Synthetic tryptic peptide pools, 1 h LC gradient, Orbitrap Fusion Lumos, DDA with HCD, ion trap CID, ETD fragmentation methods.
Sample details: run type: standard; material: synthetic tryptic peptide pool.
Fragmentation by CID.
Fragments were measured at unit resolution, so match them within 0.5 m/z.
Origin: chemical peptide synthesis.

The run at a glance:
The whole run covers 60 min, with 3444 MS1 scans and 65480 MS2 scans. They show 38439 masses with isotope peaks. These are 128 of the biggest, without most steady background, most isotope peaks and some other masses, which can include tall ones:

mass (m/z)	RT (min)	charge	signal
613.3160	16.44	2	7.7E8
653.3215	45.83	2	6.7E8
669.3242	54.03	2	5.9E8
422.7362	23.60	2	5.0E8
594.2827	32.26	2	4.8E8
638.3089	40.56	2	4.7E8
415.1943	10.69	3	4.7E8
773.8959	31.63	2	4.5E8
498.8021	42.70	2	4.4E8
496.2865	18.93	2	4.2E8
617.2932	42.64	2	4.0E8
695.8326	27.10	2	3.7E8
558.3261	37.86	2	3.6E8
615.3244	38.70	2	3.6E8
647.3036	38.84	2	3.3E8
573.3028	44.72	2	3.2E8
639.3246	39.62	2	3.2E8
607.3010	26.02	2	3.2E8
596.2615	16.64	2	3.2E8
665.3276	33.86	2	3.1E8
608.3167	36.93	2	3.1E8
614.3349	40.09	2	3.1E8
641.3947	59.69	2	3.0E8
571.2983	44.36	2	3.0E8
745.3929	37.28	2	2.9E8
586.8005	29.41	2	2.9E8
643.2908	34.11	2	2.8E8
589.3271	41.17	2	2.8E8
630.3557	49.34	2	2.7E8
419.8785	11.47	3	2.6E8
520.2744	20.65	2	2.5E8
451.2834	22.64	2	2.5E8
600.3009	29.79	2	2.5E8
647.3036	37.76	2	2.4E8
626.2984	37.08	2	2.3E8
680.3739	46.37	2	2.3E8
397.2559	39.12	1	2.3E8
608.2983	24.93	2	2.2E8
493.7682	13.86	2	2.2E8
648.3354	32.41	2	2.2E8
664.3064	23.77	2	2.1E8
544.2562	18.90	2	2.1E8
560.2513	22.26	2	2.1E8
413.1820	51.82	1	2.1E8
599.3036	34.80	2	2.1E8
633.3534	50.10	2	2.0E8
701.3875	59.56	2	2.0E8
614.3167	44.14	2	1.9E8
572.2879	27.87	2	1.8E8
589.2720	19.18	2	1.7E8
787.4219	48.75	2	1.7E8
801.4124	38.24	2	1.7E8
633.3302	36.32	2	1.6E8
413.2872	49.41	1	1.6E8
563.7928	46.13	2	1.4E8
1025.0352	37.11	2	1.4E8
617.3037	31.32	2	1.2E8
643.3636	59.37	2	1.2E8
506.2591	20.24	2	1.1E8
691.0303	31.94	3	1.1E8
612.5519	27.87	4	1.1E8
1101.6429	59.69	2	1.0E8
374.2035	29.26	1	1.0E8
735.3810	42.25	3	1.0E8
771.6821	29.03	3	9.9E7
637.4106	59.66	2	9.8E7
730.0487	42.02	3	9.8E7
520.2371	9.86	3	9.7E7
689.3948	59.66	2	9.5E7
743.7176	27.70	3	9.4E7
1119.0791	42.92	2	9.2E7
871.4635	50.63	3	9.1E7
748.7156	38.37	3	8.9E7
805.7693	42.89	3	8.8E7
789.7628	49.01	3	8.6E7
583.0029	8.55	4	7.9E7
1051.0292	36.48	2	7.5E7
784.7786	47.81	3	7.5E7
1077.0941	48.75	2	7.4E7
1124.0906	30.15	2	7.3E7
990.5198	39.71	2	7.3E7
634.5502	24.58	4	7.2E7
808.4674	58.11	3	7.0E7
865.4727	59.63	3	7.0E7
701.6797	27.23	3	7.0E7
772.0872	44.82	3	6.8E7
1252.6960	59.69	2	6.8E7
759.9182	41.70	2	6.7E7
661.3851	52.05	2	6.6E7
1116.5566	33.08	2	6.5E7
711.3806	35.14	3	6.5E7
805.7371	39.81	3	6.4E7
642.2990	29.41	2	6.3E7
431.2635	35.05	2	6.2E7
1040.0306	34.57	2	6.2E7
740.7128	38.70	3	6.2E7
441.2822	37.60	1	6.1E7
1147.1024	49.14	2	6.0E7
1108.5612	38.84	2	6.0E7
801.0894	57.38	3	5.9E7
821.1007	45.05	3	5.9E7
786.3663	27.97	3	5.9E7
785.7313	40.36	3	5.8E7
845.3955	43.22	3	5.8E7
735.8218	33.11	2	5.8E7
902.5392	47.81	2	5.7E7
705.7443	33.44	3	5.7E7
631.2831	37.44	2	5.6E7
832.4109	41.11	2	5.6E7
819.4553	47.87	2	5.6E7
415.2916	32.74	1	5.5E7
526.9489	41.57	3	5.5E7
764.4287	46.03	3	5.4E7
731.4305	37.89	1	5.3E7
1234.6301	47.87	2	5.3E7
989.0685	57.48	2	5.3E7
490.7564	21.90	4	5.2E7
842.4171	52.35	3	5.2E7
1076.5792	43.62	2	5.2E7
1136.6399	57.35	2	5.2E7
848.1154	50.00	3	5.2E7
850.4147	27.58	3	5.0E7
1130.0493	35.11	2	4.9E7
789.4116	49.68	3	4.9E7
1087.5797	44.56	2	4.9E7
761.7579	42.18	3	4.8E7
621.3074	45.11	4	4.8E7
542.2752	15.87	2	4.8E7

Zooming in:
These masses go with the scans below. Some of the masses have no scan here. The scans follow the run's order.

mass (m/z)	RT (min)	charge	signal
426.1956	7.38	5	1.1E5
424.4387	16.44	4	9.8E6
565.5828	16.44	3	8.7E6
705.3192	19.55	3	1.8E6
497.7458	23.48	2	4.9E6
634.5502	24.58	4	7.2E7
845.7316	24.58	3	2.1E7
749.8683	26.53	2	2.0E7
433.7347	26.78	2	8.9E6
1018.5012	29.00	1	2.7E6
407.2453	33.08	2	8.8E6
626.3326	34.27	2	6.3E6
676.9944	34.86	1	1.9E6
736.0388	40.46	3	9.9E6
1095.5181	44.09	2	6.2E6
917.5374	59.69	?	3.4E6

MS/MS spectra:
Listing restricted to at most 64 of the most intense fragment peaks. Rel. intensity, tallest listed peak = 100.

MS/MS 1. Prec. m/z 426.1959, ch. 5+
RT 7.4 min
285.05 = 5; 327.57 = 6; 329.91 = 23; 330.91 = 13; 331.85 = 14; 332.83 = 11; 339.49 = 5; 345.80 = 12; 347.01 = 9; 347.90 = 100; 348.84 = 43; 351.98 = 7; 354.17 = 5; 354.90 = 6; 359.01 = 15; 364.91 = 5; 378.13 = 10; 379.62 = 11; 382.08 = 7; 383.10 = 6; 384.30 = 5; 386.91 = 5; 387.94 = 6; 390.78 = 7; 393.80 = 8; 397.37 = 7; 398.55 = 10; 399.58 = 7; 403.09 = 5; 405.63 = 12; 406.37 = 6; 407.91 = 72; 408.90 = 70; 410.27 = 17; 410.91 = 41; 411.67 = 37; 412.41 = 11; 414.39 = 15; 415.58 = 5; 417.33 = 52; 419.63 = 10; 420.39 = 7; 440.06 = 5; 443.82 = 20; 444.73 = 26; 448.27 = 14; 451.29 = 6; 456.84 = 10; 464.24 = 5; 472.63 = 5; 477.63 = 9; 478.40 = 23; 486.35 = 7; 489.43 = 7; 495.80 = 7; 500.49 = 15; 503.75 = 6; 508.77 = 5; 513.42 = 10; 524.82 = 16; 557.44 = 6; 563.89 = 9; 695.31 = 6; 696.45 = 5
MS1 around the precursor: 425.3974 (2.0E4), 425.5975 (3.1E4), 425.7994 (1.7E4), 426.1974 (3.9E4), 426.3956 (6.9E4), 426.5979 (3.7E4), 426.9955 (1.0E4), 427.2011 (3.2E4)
Matched peaks: none
Candidate sequences: not identified

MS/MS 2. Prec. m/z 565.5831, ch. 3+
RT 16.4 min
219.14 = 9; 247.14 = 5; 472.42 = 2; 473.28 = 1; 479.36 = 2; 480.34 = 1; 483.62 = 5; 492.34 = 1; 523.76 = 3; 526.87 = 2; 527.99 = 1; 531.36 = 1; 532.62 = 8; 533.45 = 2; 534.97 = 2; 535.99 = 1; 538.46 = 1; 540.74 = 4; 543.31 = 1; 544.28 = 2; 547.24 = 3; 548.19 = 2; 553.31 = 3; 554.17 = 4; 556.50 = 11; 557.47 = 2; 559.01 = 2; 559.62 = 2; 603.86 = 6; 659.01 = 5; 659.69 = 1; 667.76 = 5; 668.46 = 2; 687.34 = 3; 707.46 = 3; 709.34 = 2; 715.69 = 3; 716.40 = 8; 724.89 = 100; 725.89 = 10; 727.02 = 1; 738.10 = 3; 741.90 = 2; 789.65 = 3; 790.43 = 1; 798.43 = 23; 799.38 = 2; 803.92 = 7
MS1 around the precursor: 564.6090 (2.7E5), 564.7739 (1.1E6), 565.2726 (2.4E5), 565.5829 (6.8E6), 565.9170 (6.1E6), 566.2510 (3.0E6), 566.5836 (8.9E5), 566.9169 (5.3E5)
Matched peaks: 709.34 is y6 | 523.76 is y9^2 | 603.86 is y10^2 | 667.76 is y11^2 | 724.89 is y12^2 | 798.43 is y13^2 | 532.62 is y13^3 | 247.14 is b2 | 741.90 is b12^2 | 219.14 is a2
Candidate sequences:
1. VFNQC[Carbamidomethyl]SHLTEHEHG [0.99]

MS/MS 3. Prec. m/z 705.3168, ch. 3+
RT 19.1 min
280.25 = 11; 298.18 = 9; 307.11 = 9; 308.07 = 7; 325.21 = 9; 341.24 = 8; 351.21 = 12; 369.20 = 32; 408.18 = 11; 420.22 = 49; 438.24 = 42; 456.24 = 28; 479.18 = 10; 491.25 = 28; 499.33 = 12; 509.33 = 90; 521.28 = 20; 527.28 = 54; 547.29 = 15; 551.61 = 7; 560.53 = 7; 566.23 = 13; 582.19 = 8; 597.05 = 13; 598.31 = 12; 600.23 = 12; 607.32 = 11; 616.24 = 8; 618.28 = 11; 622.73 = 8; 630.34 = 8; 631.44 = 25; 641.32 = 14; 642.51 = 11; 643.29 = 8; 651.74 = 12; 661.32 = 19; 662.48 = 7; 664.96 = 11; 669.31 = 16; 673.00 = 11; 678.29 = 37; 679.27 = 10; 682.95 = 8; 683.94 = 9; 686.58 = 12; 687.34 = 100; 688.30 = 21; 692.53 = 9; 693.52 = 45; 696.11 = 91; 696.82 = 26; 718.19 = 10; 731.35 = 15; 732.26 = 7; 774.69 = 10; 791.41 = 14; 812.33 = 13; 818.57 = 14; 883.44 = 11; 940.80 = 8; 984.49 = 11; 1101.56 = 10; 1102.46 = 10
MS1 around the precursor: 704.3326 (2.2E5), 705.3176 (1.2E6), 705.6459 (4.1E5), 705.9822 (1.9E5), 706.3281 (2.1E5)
Matched peaks: 479.18 is y5 | 566.23 is y6 | 812.33 is y8 | 883.44 is y9 | 984.49 is y10 | 693.52 is y14^2 | 600.23 is y18^3 | 616.24 is b13^2 | 651.74 is b14^2 | 774.69 is b16^2 | 818.57 is b17^2 | 940.80 is b20^2 | 607.32 is y12^2 or b13-18^2
Candidate sequences:
1. ASASGHMSTAQTTAM[Oxidation]VSGGMSK [0.90]

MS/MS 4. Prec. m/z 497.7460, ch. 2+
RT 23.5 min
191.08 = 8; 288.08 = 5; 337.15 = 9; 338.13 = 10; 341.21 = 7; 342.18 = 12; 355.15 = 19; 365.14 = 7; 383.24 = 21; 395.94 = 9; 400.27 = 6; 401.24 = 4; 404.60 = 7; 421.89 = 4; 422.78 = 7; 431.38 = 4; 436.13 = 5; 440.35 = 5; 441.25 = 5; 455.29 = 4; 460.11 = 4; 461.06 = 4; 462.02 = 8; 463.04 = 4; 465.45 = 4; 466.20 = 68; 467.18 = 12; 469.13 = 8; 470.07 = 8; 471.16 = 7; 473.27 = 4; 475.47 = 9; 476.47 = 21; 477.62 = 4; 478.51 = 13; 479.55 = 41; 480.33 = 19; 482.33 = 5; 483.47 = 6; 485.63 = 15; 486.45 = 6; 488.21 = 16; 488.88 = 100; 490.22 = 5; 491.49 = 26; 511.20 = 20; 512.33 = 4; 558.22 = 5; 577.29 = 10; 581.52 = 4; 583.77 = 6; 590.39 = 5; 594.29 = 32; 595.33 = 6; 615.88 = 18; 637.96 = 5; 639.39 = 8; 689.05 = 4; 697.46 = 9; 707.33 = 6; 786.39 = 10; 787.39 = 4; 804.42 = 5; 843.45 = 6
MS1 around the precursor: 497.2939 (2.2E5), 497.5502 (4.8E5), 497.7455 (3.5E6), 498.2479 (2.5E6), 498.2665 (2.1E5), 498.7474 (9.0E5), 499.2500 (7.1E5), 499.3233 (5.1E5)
Matched peaks: 191.08 is y2 | 338.13 is y3 | 466.20 is y4 | 594.29 is y5 | 707.33 is y6 | 288.08 is b3 | 804.42 is b7 | 577.29 is y5-17 | 395.94 is y7-18^2 | 383.24 is b4-18 | 511.20 is b5-18 | 639.39 is b6-18 | 786.39 is b7-18 | 843.45 is b8-18 | 488.88 is prec-18^2 | 467.18 is y4 13C | 595.33 is y5 13C
Candidate sequences:
1. EGTLQKFGD [0.99]

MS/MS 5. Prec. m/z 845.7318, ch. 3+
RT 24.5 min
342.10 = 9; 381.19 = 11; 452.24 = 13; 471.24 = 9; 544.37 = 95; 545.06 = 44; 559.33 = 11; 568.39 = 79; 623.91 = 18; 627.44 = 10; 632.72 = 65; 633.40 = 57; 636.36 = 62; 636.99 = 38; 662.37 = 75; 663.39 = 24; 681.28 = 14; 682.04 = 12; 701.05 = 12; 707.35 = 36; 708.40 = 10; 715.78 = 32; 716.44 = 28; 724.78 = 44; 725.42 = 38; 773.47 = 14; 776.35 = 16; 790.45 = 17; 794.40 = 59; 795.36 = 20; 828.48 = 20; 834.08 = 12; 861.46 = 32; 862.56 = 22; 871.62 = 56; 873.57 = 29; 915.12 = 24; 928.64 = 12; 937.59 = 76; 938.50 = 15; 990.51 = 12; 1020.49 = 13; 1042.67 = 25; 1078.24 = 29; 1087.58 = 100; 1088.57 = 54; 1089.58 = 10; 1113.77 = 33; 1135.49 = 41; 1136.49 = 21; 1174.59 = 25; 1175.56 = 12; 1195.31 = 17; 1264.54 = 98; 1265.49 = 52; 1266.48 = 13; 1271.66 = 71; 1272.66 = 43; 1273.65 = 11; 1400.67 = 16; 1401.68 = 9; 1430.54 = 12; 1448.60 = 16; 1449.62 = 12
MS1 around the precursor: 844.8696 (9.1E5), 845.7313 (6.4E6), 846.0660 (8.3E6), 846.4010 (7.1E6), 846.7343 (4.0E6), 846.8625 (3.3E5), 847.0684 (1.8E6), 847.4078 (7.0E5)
Matched peaks: 381.19 is y3 | 452.24 is y4 | 662.37 is y6 | 790.45 is y7 | 861.46 is y8 | 990.51 is y9 | 1087.58 is y10 | 1174.59 is y11 | 1271.66 is y12 | 636.36 is y12^2 | 1400.67 is y13 | 701.05 is y13^2 | 871.62 is y16^2 | 915.12 is y17^2 | 707.35 is b5 | 794.40 is b6 | 1020.49 is b8 | 1135.49 is b9 | 568.39 is b9^2 | 1264.54 is b10 | 632.72 is b10^2 | 681.28 is b11^2 | 1448.60 is b12 | 724.78 is b12^2 | 873.57 is b15^2 | 937.59 is b16^2 | 1042.67 is b18^2 | 1078.24 is b19^2 | 1113.77 is b20^2 | 1195.31 is b21^2 | 627.44 is y12-18^2 | 776.35 is b6-18 | 715.78 is b12-18^2 | 928.64 is b16-18^2 | 544.37 is b4 or y10^2 | 773.47 is b13^2 or y7-17 | 663.39 is y6 13C | 708.40 is b5 13C | 795.36 is b6 13C | 862.56 is y8 13C | 1088.57 is y10 13C | 1136.49 is b9 13C | 1175.56 is y11 13C | 1265.49 is b10 13C | 1272.66 is y12 13C | 1401.68 is y13 13C | 1449.62 is b12 13C
Candidate sequences:
1. YSRHYSPEDEPSPEAQPIAAYK [0.99]

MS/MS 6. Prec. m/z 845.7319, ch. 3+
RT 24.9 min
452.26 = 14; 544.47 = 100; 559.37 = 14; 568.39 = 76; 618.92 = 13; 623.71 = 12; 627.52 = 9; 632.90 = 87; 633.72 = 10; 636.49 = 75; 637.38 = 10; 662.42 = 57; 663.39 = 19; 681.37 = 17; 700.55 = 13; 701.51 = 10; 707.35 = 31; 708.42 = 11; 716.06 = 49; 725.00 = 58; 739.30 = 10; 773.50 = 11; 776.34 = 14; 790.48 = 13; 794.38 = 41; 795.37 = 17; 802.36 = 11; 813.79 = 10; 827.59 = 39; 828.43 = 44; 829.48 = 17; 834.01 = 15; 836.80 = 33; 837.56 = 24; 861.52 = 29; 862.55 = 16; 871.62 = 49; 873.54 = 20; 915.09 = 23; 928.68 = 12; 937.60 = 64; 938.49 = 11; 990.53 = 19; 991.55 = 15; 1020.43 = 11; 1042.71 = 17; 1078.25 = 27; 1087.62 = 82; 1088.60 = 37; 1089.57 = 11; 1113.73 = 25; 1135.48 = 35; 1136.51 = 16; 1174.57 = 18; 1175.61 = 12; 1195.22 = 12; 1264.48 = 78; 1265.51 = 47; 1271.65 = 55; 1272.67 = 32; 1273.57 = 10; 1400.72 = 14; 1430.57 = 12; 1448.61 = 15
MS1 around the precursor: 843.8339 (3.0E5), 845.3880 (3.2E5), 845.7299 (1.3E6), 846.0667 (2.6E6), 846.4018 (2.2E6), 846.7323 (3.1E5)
The same precursor as scan 5 and at about the same time. Shared peaks include that scan's y9, y10, y11, y12, y12^2, y13, y16^2 and y17^2.
Matched peaks: 452.26 is y4 | 662.42 is y6 | 790.48 is y7 | 861.52 is y8 | 990.53 is y9 | 1087.62 is y10 | 1174.57 is y11 | 1271.65 is y12 | 636.49 is y12^2 | 1400.72 is y13 | 871.62 is y16^2 | 915.09 is y17^2 | 707.35 is b5 | 794.38 is b6 | 1020.43 is b8 | 1135.48 is b9 | 568.39 is b9^2 | 1264.48 is b10 | 632.90 is b10^2 | 681.37 is b11^2 | 1448.61 is b12 | 725.00 is b12^2 | 773.50 is b13^2 | 873.54 is b15^2 | 937.60 is b16^2 | 1042.71 is b18^2 | 1078.25 is b19^2 | 1113.73 is b20^2 | 1195.22 is b21^2 | 627.52 is y12-18^2 | 776.34 is b6-18 | 716.06 is b12-18^2 | 544.47 is y10^2 or b4 | 663.39 is y6 13C | 708.42 is b5 13C | 795.37 is b6 13C | 862.55 is y8 13C | 991.55 is y9 13C | 1088.60 is y10 13C | 1136.51 is b9 13C | 1175.61 is y11 13C | 1265.51 is b10 13C | 1272.67 is y12 13C
Candidate sequences:
1. YSRHYSPEDEPSPEAQPIAAYK [0.99]

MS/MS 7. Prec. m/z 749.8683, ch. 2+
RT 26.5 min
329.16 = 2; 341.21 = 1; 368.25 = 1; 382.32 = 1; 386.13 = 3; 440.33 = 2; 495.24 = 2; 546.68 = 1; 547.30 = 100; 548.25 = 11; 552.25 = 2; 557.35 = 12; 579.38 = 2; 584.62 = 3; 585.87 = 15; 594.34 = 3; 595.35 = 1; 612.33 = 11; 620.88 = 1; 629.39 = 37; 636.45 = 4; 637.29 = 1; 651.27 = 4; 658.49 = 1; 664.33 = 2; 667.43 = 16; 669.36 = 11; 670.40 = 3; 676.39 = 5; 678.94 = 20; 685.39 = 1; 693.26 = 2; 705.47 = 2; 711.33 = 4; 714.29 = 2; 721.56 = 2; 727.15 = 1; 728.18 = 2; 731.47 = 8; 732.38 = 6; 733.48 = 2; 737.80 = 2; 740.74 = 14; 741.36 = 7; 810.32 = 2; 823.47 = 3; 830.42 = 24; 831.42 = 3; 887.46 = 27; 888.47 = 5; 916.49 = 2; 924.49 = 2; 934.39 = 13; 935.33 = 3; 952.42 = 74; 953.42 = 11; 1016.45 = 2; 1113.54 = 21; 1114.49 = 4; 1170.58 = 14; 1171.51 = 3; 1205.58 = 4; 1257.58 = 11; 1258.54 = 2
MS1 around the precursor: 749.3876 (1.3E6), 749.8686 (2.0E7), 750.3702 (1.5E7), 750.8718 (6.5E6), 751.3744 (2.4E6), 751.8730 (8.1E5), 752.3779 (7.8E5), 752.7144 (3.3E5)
Matched peaks: 547.30 is y4 | 676.39 is y5 | 830.42 is y7 | 887.46 is y8 | 1016.45 is y9 | 1113.54 is y10 | 557.35 is y10^2 | 1170.58 is y11 | 585.87 is y11^2 | 1257.58 is y12 | 629.39 is y12^2 | 678.94 is y13^2 | 714.29 is y14^2 | 329.16 is b4 | 386.13 is b5 | 612.33 is b7 | 669.36 is b8 | 823.47 is b10 | 952.42 is b11 | 1205.58 is b13 | 667.43 is b14^2 | 594.34 is b7-18 | 651.27 is b8-18 | 934.39 is b11-18 | 740.74 is prec-18^2 | 548.25 is y4 13C | 595.35 is b7-18 13C | 670.40 is b8 13C | 831.42 is y7 13C | 888.47 is y8 13C | 935.33 is b11-18 13C | 953.42 is b11 13C | 1114.49 is y10 13C | 1171.51 is y11 13C | 1258.54 is y12 13C
Candidate sequences:
1. AAVSGPEGPGEPRQF [0.99]

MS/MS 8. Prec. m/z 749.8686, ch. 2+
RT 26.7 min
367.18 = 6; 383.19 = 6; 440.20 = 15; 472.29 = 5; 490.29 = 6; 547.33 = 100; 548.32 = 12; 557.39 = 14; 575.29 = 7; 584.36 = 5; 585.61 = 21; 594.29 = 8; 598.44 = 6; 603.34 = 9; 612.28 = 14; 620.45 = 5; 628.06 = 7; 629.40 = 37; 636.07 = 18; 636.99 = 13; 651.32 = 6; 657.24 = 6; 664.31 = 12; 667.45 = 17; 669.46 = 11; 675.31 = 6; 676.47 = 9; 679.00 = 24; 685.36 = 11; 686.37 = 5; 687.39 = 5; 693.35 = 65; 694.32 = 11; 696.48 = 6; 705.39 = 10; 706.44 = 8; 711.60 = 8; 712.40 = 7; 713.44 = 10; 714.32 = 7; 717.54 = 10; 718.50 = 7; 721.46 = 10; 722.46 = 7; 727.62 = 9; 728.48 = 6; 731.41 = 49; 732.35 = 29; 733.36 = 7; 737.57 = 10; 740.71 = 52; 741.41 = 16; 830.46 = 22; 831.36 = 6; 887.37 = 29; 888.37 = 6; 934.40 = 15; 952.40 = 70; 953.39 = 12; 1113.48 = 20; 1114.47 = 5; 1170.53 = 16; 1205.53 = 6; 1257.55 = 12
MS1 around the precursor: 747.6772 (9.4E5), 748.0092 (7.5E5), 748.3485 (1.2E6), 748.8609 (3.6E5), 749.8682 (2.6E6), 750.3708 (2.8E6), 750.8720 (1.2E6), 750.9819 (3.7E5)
The same precursor as scan 7 and at about the same time. The peaks in common include scan 7's y7, y8, y10, y10^2, y11, y12, y12^2 and y13^2.
Matched peaks: 547.33 is y4 | 733.36 is y6 | 830.46 is y7 | 887.37 is y8 | 1113.48 is y10 | 557.39 is y10^2 | 1170.53 is y11 | 1257.55 is y12 | 629.40 is y12^2 | 679.00 is y13^2 | 612.28 is b7 | 952.40 is b11 | 1205.53 is b13 | 603.34 is b13^2 | 667.45 is b14^2 | 594.29 is b7-18 | 651.32 is b8-18 | 934.40 is b11-18 | 584.36 is a7 | 740.71 is prec-18^2 | 548.32 is y4 13C | 831.36 is y7 13C | 888.37 is y8 13C | 953.39 is b11 13C | 1114.47 is y10 13C
Candidate sequences:
1. AAVSGPEGPGEPRQF [0.99]

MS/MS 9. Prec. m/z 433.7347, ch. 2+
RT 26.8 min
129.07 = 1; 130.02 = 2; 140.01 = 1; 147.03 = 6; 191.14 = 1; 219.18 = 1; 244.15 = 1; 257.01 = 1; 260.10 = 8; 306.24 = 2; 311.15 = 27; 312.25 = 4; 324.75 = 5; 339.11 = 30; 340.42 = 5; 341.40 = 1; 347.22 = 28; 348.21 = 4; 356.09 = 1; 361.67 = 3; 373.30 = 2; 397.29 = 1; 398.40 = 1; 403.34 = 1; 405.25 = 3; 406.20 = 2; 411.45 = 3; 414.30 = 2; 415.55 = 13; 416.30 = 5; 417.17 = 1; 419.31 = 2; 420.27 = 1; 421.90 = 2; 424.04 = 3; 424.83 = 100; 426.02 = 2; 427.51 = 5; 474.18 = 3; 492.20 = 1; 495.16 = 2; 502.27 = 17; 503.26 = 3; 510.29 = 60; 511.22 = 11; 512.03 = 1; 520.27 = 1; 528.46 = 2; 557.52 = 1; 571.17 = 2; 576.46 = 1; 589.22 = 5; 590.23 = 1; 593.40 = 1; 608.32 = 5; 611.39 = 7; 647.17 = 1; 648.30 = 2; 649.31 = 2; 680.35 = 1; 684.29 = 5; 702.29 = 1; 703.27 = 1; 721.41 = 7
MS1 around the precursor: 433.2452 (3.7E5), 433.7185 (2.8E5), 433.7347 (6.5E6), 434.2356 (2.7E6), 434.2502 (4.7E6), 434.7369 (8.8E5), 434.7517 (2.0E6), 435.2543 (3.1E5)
Matched peaks: 147.03 is y1 | 260.10 is y2 | 347.22 is y3 | 510.29 is y4 | 339.11 is b4-18 | 502.27 is b5-18 | 589.22 is b6-18 | 424.83 is prec-18^2 | 503.26 is b5-18 13C | 511.22 is y4 13C | 590.23 is b6-18 13C
Candidate sequences:
1. EGGIYSLK [0.99]

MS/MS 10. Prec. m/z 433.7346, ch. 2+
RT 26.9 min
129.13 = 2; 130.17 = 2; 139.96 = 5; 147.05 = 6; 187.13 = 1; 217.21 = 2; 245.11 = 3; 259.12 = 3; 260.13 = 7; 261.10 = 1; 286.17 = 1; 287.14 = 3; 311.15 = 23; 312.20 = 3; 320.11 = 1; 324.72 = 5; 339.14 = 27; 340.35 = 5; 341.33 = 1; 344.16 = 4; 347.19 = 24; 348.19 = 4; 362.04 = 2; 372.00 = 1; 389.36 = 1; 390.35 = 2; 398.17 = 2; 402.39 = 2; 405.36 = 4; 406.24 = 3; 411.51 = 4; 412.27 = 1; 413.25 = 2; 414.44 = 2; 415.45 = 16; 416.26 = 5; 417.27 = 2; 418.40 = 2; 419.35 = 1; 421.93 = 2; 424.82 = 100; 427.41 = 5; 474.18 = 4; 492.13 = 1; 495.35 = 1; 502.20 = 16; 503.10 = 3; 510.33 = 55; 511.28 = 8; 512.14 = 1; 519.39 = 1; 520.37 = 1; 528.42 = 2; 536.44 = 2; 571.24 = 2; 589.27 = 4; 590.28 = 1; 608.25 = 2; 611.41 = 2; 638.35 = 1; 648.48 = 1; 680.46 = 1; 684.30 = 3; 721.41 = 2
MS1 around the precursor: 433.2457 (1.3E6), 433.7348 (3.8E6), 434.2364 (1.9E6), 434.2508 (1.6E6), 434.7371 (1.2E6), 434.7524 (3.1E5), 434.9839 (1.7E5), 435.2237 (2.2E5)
Same precursor as scan 9 and at about the same time. Shared peaks include scan 9's y1, y2, y3 and y4.
Matched peaks: 147.05 is y1 | 260.13 is y2 | 347.19 is y3 | 510.33 is y4 | 130.17 is y1-17 | 339.14 is b4-18 | 502.20 is b5-18 | 589.27 is b6-18 | 424.82 is prec-18^2 | 503.10 is b5-18 13C | 511.28 is y4 13C | 590.28 is b6-18 13C
Candidate sequences:
1. EGGIYSLK [0.99]

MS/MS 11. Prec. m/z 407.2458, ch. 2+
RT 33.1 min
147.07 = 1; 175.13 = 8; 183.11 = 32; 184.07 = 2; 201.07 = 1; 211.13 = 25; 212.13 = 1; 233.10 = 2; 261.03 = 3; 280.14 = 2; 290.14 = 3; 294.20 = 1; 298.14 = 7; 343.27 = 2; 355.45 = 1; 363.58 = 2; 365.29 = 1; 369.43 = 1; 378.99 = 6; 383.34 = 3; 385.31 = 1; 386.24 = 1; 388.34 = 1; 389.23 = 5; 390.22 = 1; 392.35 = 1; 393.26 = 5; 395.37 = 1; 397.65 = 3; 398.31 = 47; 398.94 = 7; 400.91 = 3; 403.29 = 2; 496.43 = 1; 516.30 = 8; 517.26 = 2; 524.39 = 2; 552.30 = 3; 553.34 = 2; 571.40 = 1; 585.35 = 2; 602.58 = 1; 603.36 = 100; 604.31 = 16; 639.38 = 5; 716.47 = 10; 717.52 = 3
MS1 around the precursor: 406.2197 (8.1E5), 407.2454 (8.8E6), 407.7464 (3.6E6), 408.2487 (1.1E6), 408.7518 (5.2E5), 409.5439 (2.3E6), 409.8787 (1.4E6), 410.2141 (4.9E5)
Matched peaks: 175.13 is y1 | 290.14 is y2 | 403.29 is y3 | 516.30 is y4 | 603.36 is y5 | 716.47 is y6 | 211.13 is b2 | 298.14 is b3 | 639.38 is b6 | 585.35 is y5-18 | 393.26 is b4-18 | 183.11 is a2 | 383.34 is a4 | 398.31 is prec-18^2 | 517.26 is y4 13C | 604.31 is y5 13C | 717.52 is y6 13C
Candidate sequences:
1. PLSILDR [0.99]

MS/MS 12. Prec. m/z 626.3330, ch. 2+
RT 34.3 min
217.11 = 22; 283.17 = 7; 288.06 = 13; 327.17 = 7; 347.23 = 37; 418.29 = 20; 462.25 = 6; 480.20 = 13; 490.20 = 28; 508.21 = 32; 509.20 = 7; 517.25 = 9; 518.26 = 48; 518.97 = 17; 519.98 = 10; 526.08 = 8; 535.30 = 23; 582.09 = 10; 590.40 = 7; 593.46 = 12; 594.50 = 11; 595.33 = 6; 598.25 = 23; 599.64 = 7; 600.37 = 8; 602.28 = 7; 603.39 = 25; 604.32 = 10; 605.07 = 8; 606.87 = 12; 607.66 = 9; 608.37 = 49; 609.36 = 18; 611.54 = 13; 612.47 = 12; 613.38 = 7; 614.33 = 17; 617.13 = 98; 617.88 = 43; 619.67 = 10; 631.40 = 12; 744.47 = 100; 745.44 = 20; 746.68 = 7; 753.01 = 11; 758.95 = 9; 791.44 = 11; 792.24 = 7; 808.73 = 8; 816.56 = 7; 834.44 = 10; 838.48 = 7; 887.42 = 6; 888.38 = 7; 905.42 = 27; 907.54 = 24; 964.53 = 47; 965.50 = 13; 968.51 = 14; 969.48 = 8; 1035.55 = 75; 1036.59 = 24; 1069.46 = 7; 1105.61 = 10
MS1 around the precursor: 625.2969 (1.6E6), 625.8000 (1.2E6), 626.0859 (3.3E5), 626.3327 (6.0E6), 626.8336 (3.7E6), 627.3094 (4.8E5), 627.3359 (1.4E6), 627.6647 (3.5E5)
Matched peaks: 347.23 is y3 | 418.29 is y4 | 517.25 is y5 | 631.40 is y6 | 744.47 is y7 | 907.54 is y8 | 964.53 is y9 | 1035.55 is y10 | 518.26 is y10^2 | 217.11 is b2 | 288.06 is b3 | 508.21 is b5 | 834.44 is b8 | 905.42 is b9 | 1105.61 is b11 | 614.33 is y6-17 | 327.17 is b4-18 | 490.20 is b5-18 | 887.42 is b9-18 | 888.38 is b9-17 | 480.20 is a5 | 617.13 is prec-18^2 | 509.20 is b5 13C | 745.44 is y7 13C | 965.50 is y9 13C | 1036.59 is y10 13C
Candidate sequences:
1. SEAGYINVASLK [0.99]

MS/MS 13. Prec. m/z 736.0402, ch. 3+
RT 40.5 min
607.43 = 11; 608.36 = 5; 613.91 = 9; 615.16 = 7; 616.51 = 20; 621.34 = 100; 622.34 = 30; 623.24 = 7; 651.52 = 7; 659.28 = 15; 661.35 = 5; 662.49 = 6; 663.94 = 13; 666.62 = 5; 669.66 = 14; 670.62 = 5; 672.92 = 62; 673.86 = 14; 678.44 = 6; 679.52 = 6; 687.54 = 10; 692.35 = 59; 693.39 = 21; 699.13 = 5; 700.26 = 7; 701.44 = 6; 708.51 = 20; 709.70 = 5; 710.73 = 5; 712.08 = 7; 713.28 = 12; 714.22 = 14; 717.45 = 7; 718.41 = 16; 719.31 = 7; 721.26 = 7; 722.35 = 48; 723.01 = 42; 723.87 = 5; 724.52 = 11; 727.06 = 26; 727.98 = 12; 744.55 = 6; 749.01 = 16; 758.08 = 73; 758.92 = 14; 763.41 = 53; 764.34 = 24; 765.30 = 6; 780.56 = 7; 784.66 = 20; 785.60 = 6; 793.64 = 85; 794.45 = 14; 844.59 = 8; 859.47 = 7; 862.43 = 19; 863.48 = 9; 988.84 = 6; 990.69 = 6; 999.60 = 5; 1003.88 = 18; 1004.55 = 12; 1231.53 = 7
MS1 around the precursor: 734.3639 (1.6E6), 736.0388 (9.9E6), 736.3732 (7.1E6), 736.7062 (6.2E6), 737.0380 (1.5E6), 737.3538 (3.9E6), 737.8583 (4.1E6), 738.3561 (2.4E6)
Matched peaks: 621.34 is y5 | 692.35 is y6 | 763.41 is y7 | 862.43 is y8 | 1231.53 is b10 | 616.51 is b10^2 | 672.92 is b11^2 | 722.35 is b12^2 | 758.08 is b13^2 | 793.64 is b14^2 | 607.43 is b10-18^2 | 663.94 is b11-18^2 | 749.01 is b13-18^2 | 784.66 is b14-18^2 | 622.34 is y5 13C | 693.39 is y6 13C | 764.34 is y7 13C | 863.48 is y8 13C
Candidate sequences:
1. DVTLC[Carbamidomethyl]HQLTYIVAAPM[Oxidation]TTR [0.90]

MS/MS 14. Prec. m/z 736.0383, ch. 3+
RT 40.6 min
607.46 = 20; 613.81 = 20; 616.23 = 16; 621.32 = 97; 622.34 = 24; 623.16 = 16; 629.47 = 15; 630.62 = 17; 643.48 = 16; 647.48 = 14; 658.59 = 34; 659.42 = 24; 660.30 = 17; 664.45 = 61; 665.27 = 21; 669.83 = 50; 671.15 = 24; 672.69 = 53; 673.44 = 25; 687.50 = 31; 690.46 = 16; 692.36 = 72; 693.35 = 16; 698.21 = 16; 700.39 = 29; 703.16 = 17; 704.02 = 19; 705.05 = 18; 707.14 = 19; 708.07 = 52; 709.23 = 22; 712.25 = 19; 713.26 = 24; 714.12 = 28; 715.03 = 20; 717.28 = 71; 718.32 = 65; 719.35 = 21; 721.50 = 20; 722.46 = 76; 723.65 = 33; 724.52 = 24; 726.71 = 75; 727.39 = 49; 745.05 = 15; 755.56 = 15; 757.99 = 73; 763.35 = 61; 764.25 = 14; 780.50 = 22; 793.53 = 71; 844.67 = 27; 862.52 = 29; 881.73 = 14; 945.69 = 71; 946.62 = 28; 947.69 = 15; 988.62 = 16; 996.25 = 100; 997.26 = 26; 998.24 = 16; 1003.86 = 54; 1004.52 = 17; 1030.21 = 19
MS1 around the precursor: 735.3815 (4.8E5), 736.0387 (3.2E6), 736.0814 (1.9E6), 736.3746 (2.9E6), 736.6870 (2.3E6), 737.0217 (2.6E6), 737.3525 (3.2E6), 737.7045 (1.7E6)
Same precursor as scan 13 and at about the same time. Recurring here: that scan's b12^2, b13^2, b14^2, y5, y6, y7 and y8.
Matched peaks: 621.32 is y5 | 692.36 is y6 | 763.35 is y7 | 862.52 is y8 | 722.46 is b12^2 | 757.99 is b13^2 | 793.53 is b14^2 | 622.34 is y5 13C | 693.35 is y6 13C | 764.25 is y7 13C
Candidate sequences:
1. DVTLC[Carbamidomethyl]HQLTYIVAAPM[Oxidation]TTR [0.90]

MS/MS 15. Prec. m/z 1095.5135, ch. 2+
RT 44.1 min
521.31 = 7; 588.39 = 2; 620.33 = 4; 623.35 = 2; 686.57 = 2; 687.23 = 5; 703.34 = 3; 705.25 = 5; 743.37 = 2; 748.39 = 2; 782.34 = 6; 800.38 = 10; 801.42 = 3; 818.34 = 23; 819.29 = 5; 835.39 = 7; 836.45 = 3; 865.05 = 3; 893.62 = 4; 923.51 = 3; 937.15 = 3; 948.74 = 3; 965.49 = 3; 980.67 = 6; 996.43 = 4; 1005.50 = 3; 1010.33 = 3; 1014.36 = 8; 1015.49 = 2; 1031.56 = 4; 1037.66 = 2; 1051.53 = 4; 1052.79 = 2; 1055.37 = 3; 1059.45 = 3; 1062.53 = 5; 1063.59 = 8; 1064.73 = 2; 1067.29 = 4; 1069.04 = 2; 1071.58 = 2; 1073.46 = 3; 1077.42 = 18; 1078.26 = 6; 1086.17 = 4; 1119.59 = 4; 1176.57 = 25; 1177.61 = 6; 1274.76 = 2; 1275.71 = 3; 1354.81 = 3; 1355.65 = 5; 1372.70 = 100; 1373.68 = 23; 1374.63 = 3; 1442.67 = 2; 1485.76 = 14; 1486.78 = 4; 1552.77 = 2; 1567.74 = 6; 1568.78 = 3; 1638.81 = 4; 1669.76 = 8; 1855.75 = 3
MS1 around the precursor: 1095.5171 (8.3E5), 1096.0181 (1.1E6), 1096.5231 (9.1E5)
Matched peaks: 521.31 is y4 | 620.33 is y5 | 748.39 is y6 | 835.39 is y7 | 1005.50 is y9 | 1062.53 is y10 | 1119.59 is y11 | 1176.57 is y12 | 1275.71 is y13 | 1372.70 is y14 | 1485.76 is y15 | 743.37 is y15^2 | 865.05 is y17^2 | 893.62 is y18^2 | 937.15 is y19^2 | 980.67 is y20^2 | 705.25 is b7 | 818.34 is b8 | 1014.36 is b10 | 1071.58 is b11 | 1442.67 is b16 | 1669.76 is b18 | 687.23 is b7-18 | 800.38 is b8-18 | 996.43 is b10-18 | 1552.77 is b17-18 | 801.42 is b8-18 13C | 819.29 is b8 13C | 1015.49 is b10 13C | 1177.61 is y12 13C | 1373.68 is y14 13C | 1486.78 is y15 13C
Candidate sequences:
1. DDSSGGWLPVGGGGLSQVSVC[Carbamidomethyl]R [0.99]

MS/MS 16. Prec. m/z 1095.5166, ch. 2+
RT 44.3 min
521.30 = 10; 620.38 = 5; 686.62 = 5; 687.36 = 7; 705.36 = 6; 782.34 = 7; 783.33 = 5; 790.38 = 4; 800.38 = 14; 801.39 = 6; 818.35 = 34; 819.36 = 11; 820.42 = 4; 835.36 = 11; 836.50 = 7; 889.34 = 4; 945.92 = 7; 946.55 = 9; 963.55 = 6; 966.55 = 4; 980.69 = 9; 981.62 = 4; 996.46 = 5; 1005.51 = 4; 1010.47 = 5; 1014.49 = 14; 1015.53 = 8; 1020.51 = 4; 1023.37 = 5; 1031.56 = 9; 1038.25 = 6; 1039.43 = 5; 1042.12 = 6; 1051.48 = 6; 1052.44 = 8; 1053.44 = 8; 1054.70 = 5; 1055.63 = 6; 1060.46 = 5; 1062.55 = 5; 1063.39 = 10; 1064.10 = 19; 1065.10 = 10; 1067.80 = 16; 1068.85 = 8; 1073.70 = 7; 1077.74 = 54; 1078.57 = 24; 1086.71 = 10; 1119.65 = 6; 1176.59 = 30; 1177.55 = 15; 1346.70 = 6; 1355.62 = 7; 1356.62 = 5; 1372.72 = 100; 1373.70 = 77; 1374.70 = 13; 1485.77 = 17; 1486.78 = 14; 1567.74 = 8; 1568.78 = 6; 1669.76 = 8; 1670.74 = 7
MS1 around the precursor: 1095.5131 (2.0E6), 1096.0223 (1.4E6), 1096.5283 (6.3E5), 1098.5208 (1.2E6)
Same precursor as scan 15 and at about the same time. The peaks in common include that scan's y7, y9, y10, y11, y12, y14, y15 and y20^2.
Matched peaks: 521.30 is y4 | 620.38 is y5 | 835.36 is y7 | 1005.51 is y9 | 1062.55 is y10 | 1119.65 is y11 | 1176.59 is y12 | 1372.72 is y14 | 1485.77 is y15 | 980.69 is y20^2 | 1038.25 is y21^2 | 705.36 is b7 | 818.35 is b8 | 1014.49 is b10 | 1355.62 is b15 | 1669.76 is b18 | 800.38 is b8-18 | 996.46 is b10-18 | 790.38 is a8 | 1086.71 is prec-18^2 | 801.39 is b8-18 13C | 819.36 is b8 13C | 1015.53 is b10 13C | 1177.55 is y12 13C | 1356.62 is b15 13C | 1373.70 is y14 13C | 1486.78 is y15 13C | 1670.74 is b18 13C
Candidate sequences:
1. DDSSGGWLPVGGGGLSQVSVC[Carbamidomethyl]R [0.99]

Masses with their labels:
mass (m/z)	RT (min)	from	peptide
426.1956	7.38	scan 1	unassigned
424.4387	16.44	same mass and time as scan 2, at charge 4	VFNQC[Carbamidomethyl]SHLTEHEHG
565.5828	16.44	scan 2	VFNQC[Carbamidomethyl]SHLTEHEHG
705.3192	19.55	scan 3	ASASGHMSTAQTTAM[Oxidation]VSGGMSK
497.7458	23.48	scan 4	EGTLQKFGD
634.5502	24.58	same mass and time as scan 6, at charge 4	YSRHYSPEDEPSPEAQPIAAYK
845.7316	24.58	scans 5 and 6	YSRHYSPEDEPSPEAQPIAAYK
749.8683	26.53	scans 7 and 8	AAVSGPEGPGEPRQF
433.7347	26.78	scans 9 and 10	EGGIYSLK
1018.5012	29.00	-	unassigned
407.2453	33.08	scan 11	PLSILDR
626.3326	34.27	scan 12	SEAGYINVASLK
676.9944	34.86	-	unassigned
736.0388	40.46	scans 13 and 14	DVTLC[Carbamidomethyl]HQLTYIVAAPM[Oxidation]TTR
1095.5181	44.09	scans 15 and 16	DDSSGGWLPVGGGGLSQVSVC[Carbamidomethyl]R
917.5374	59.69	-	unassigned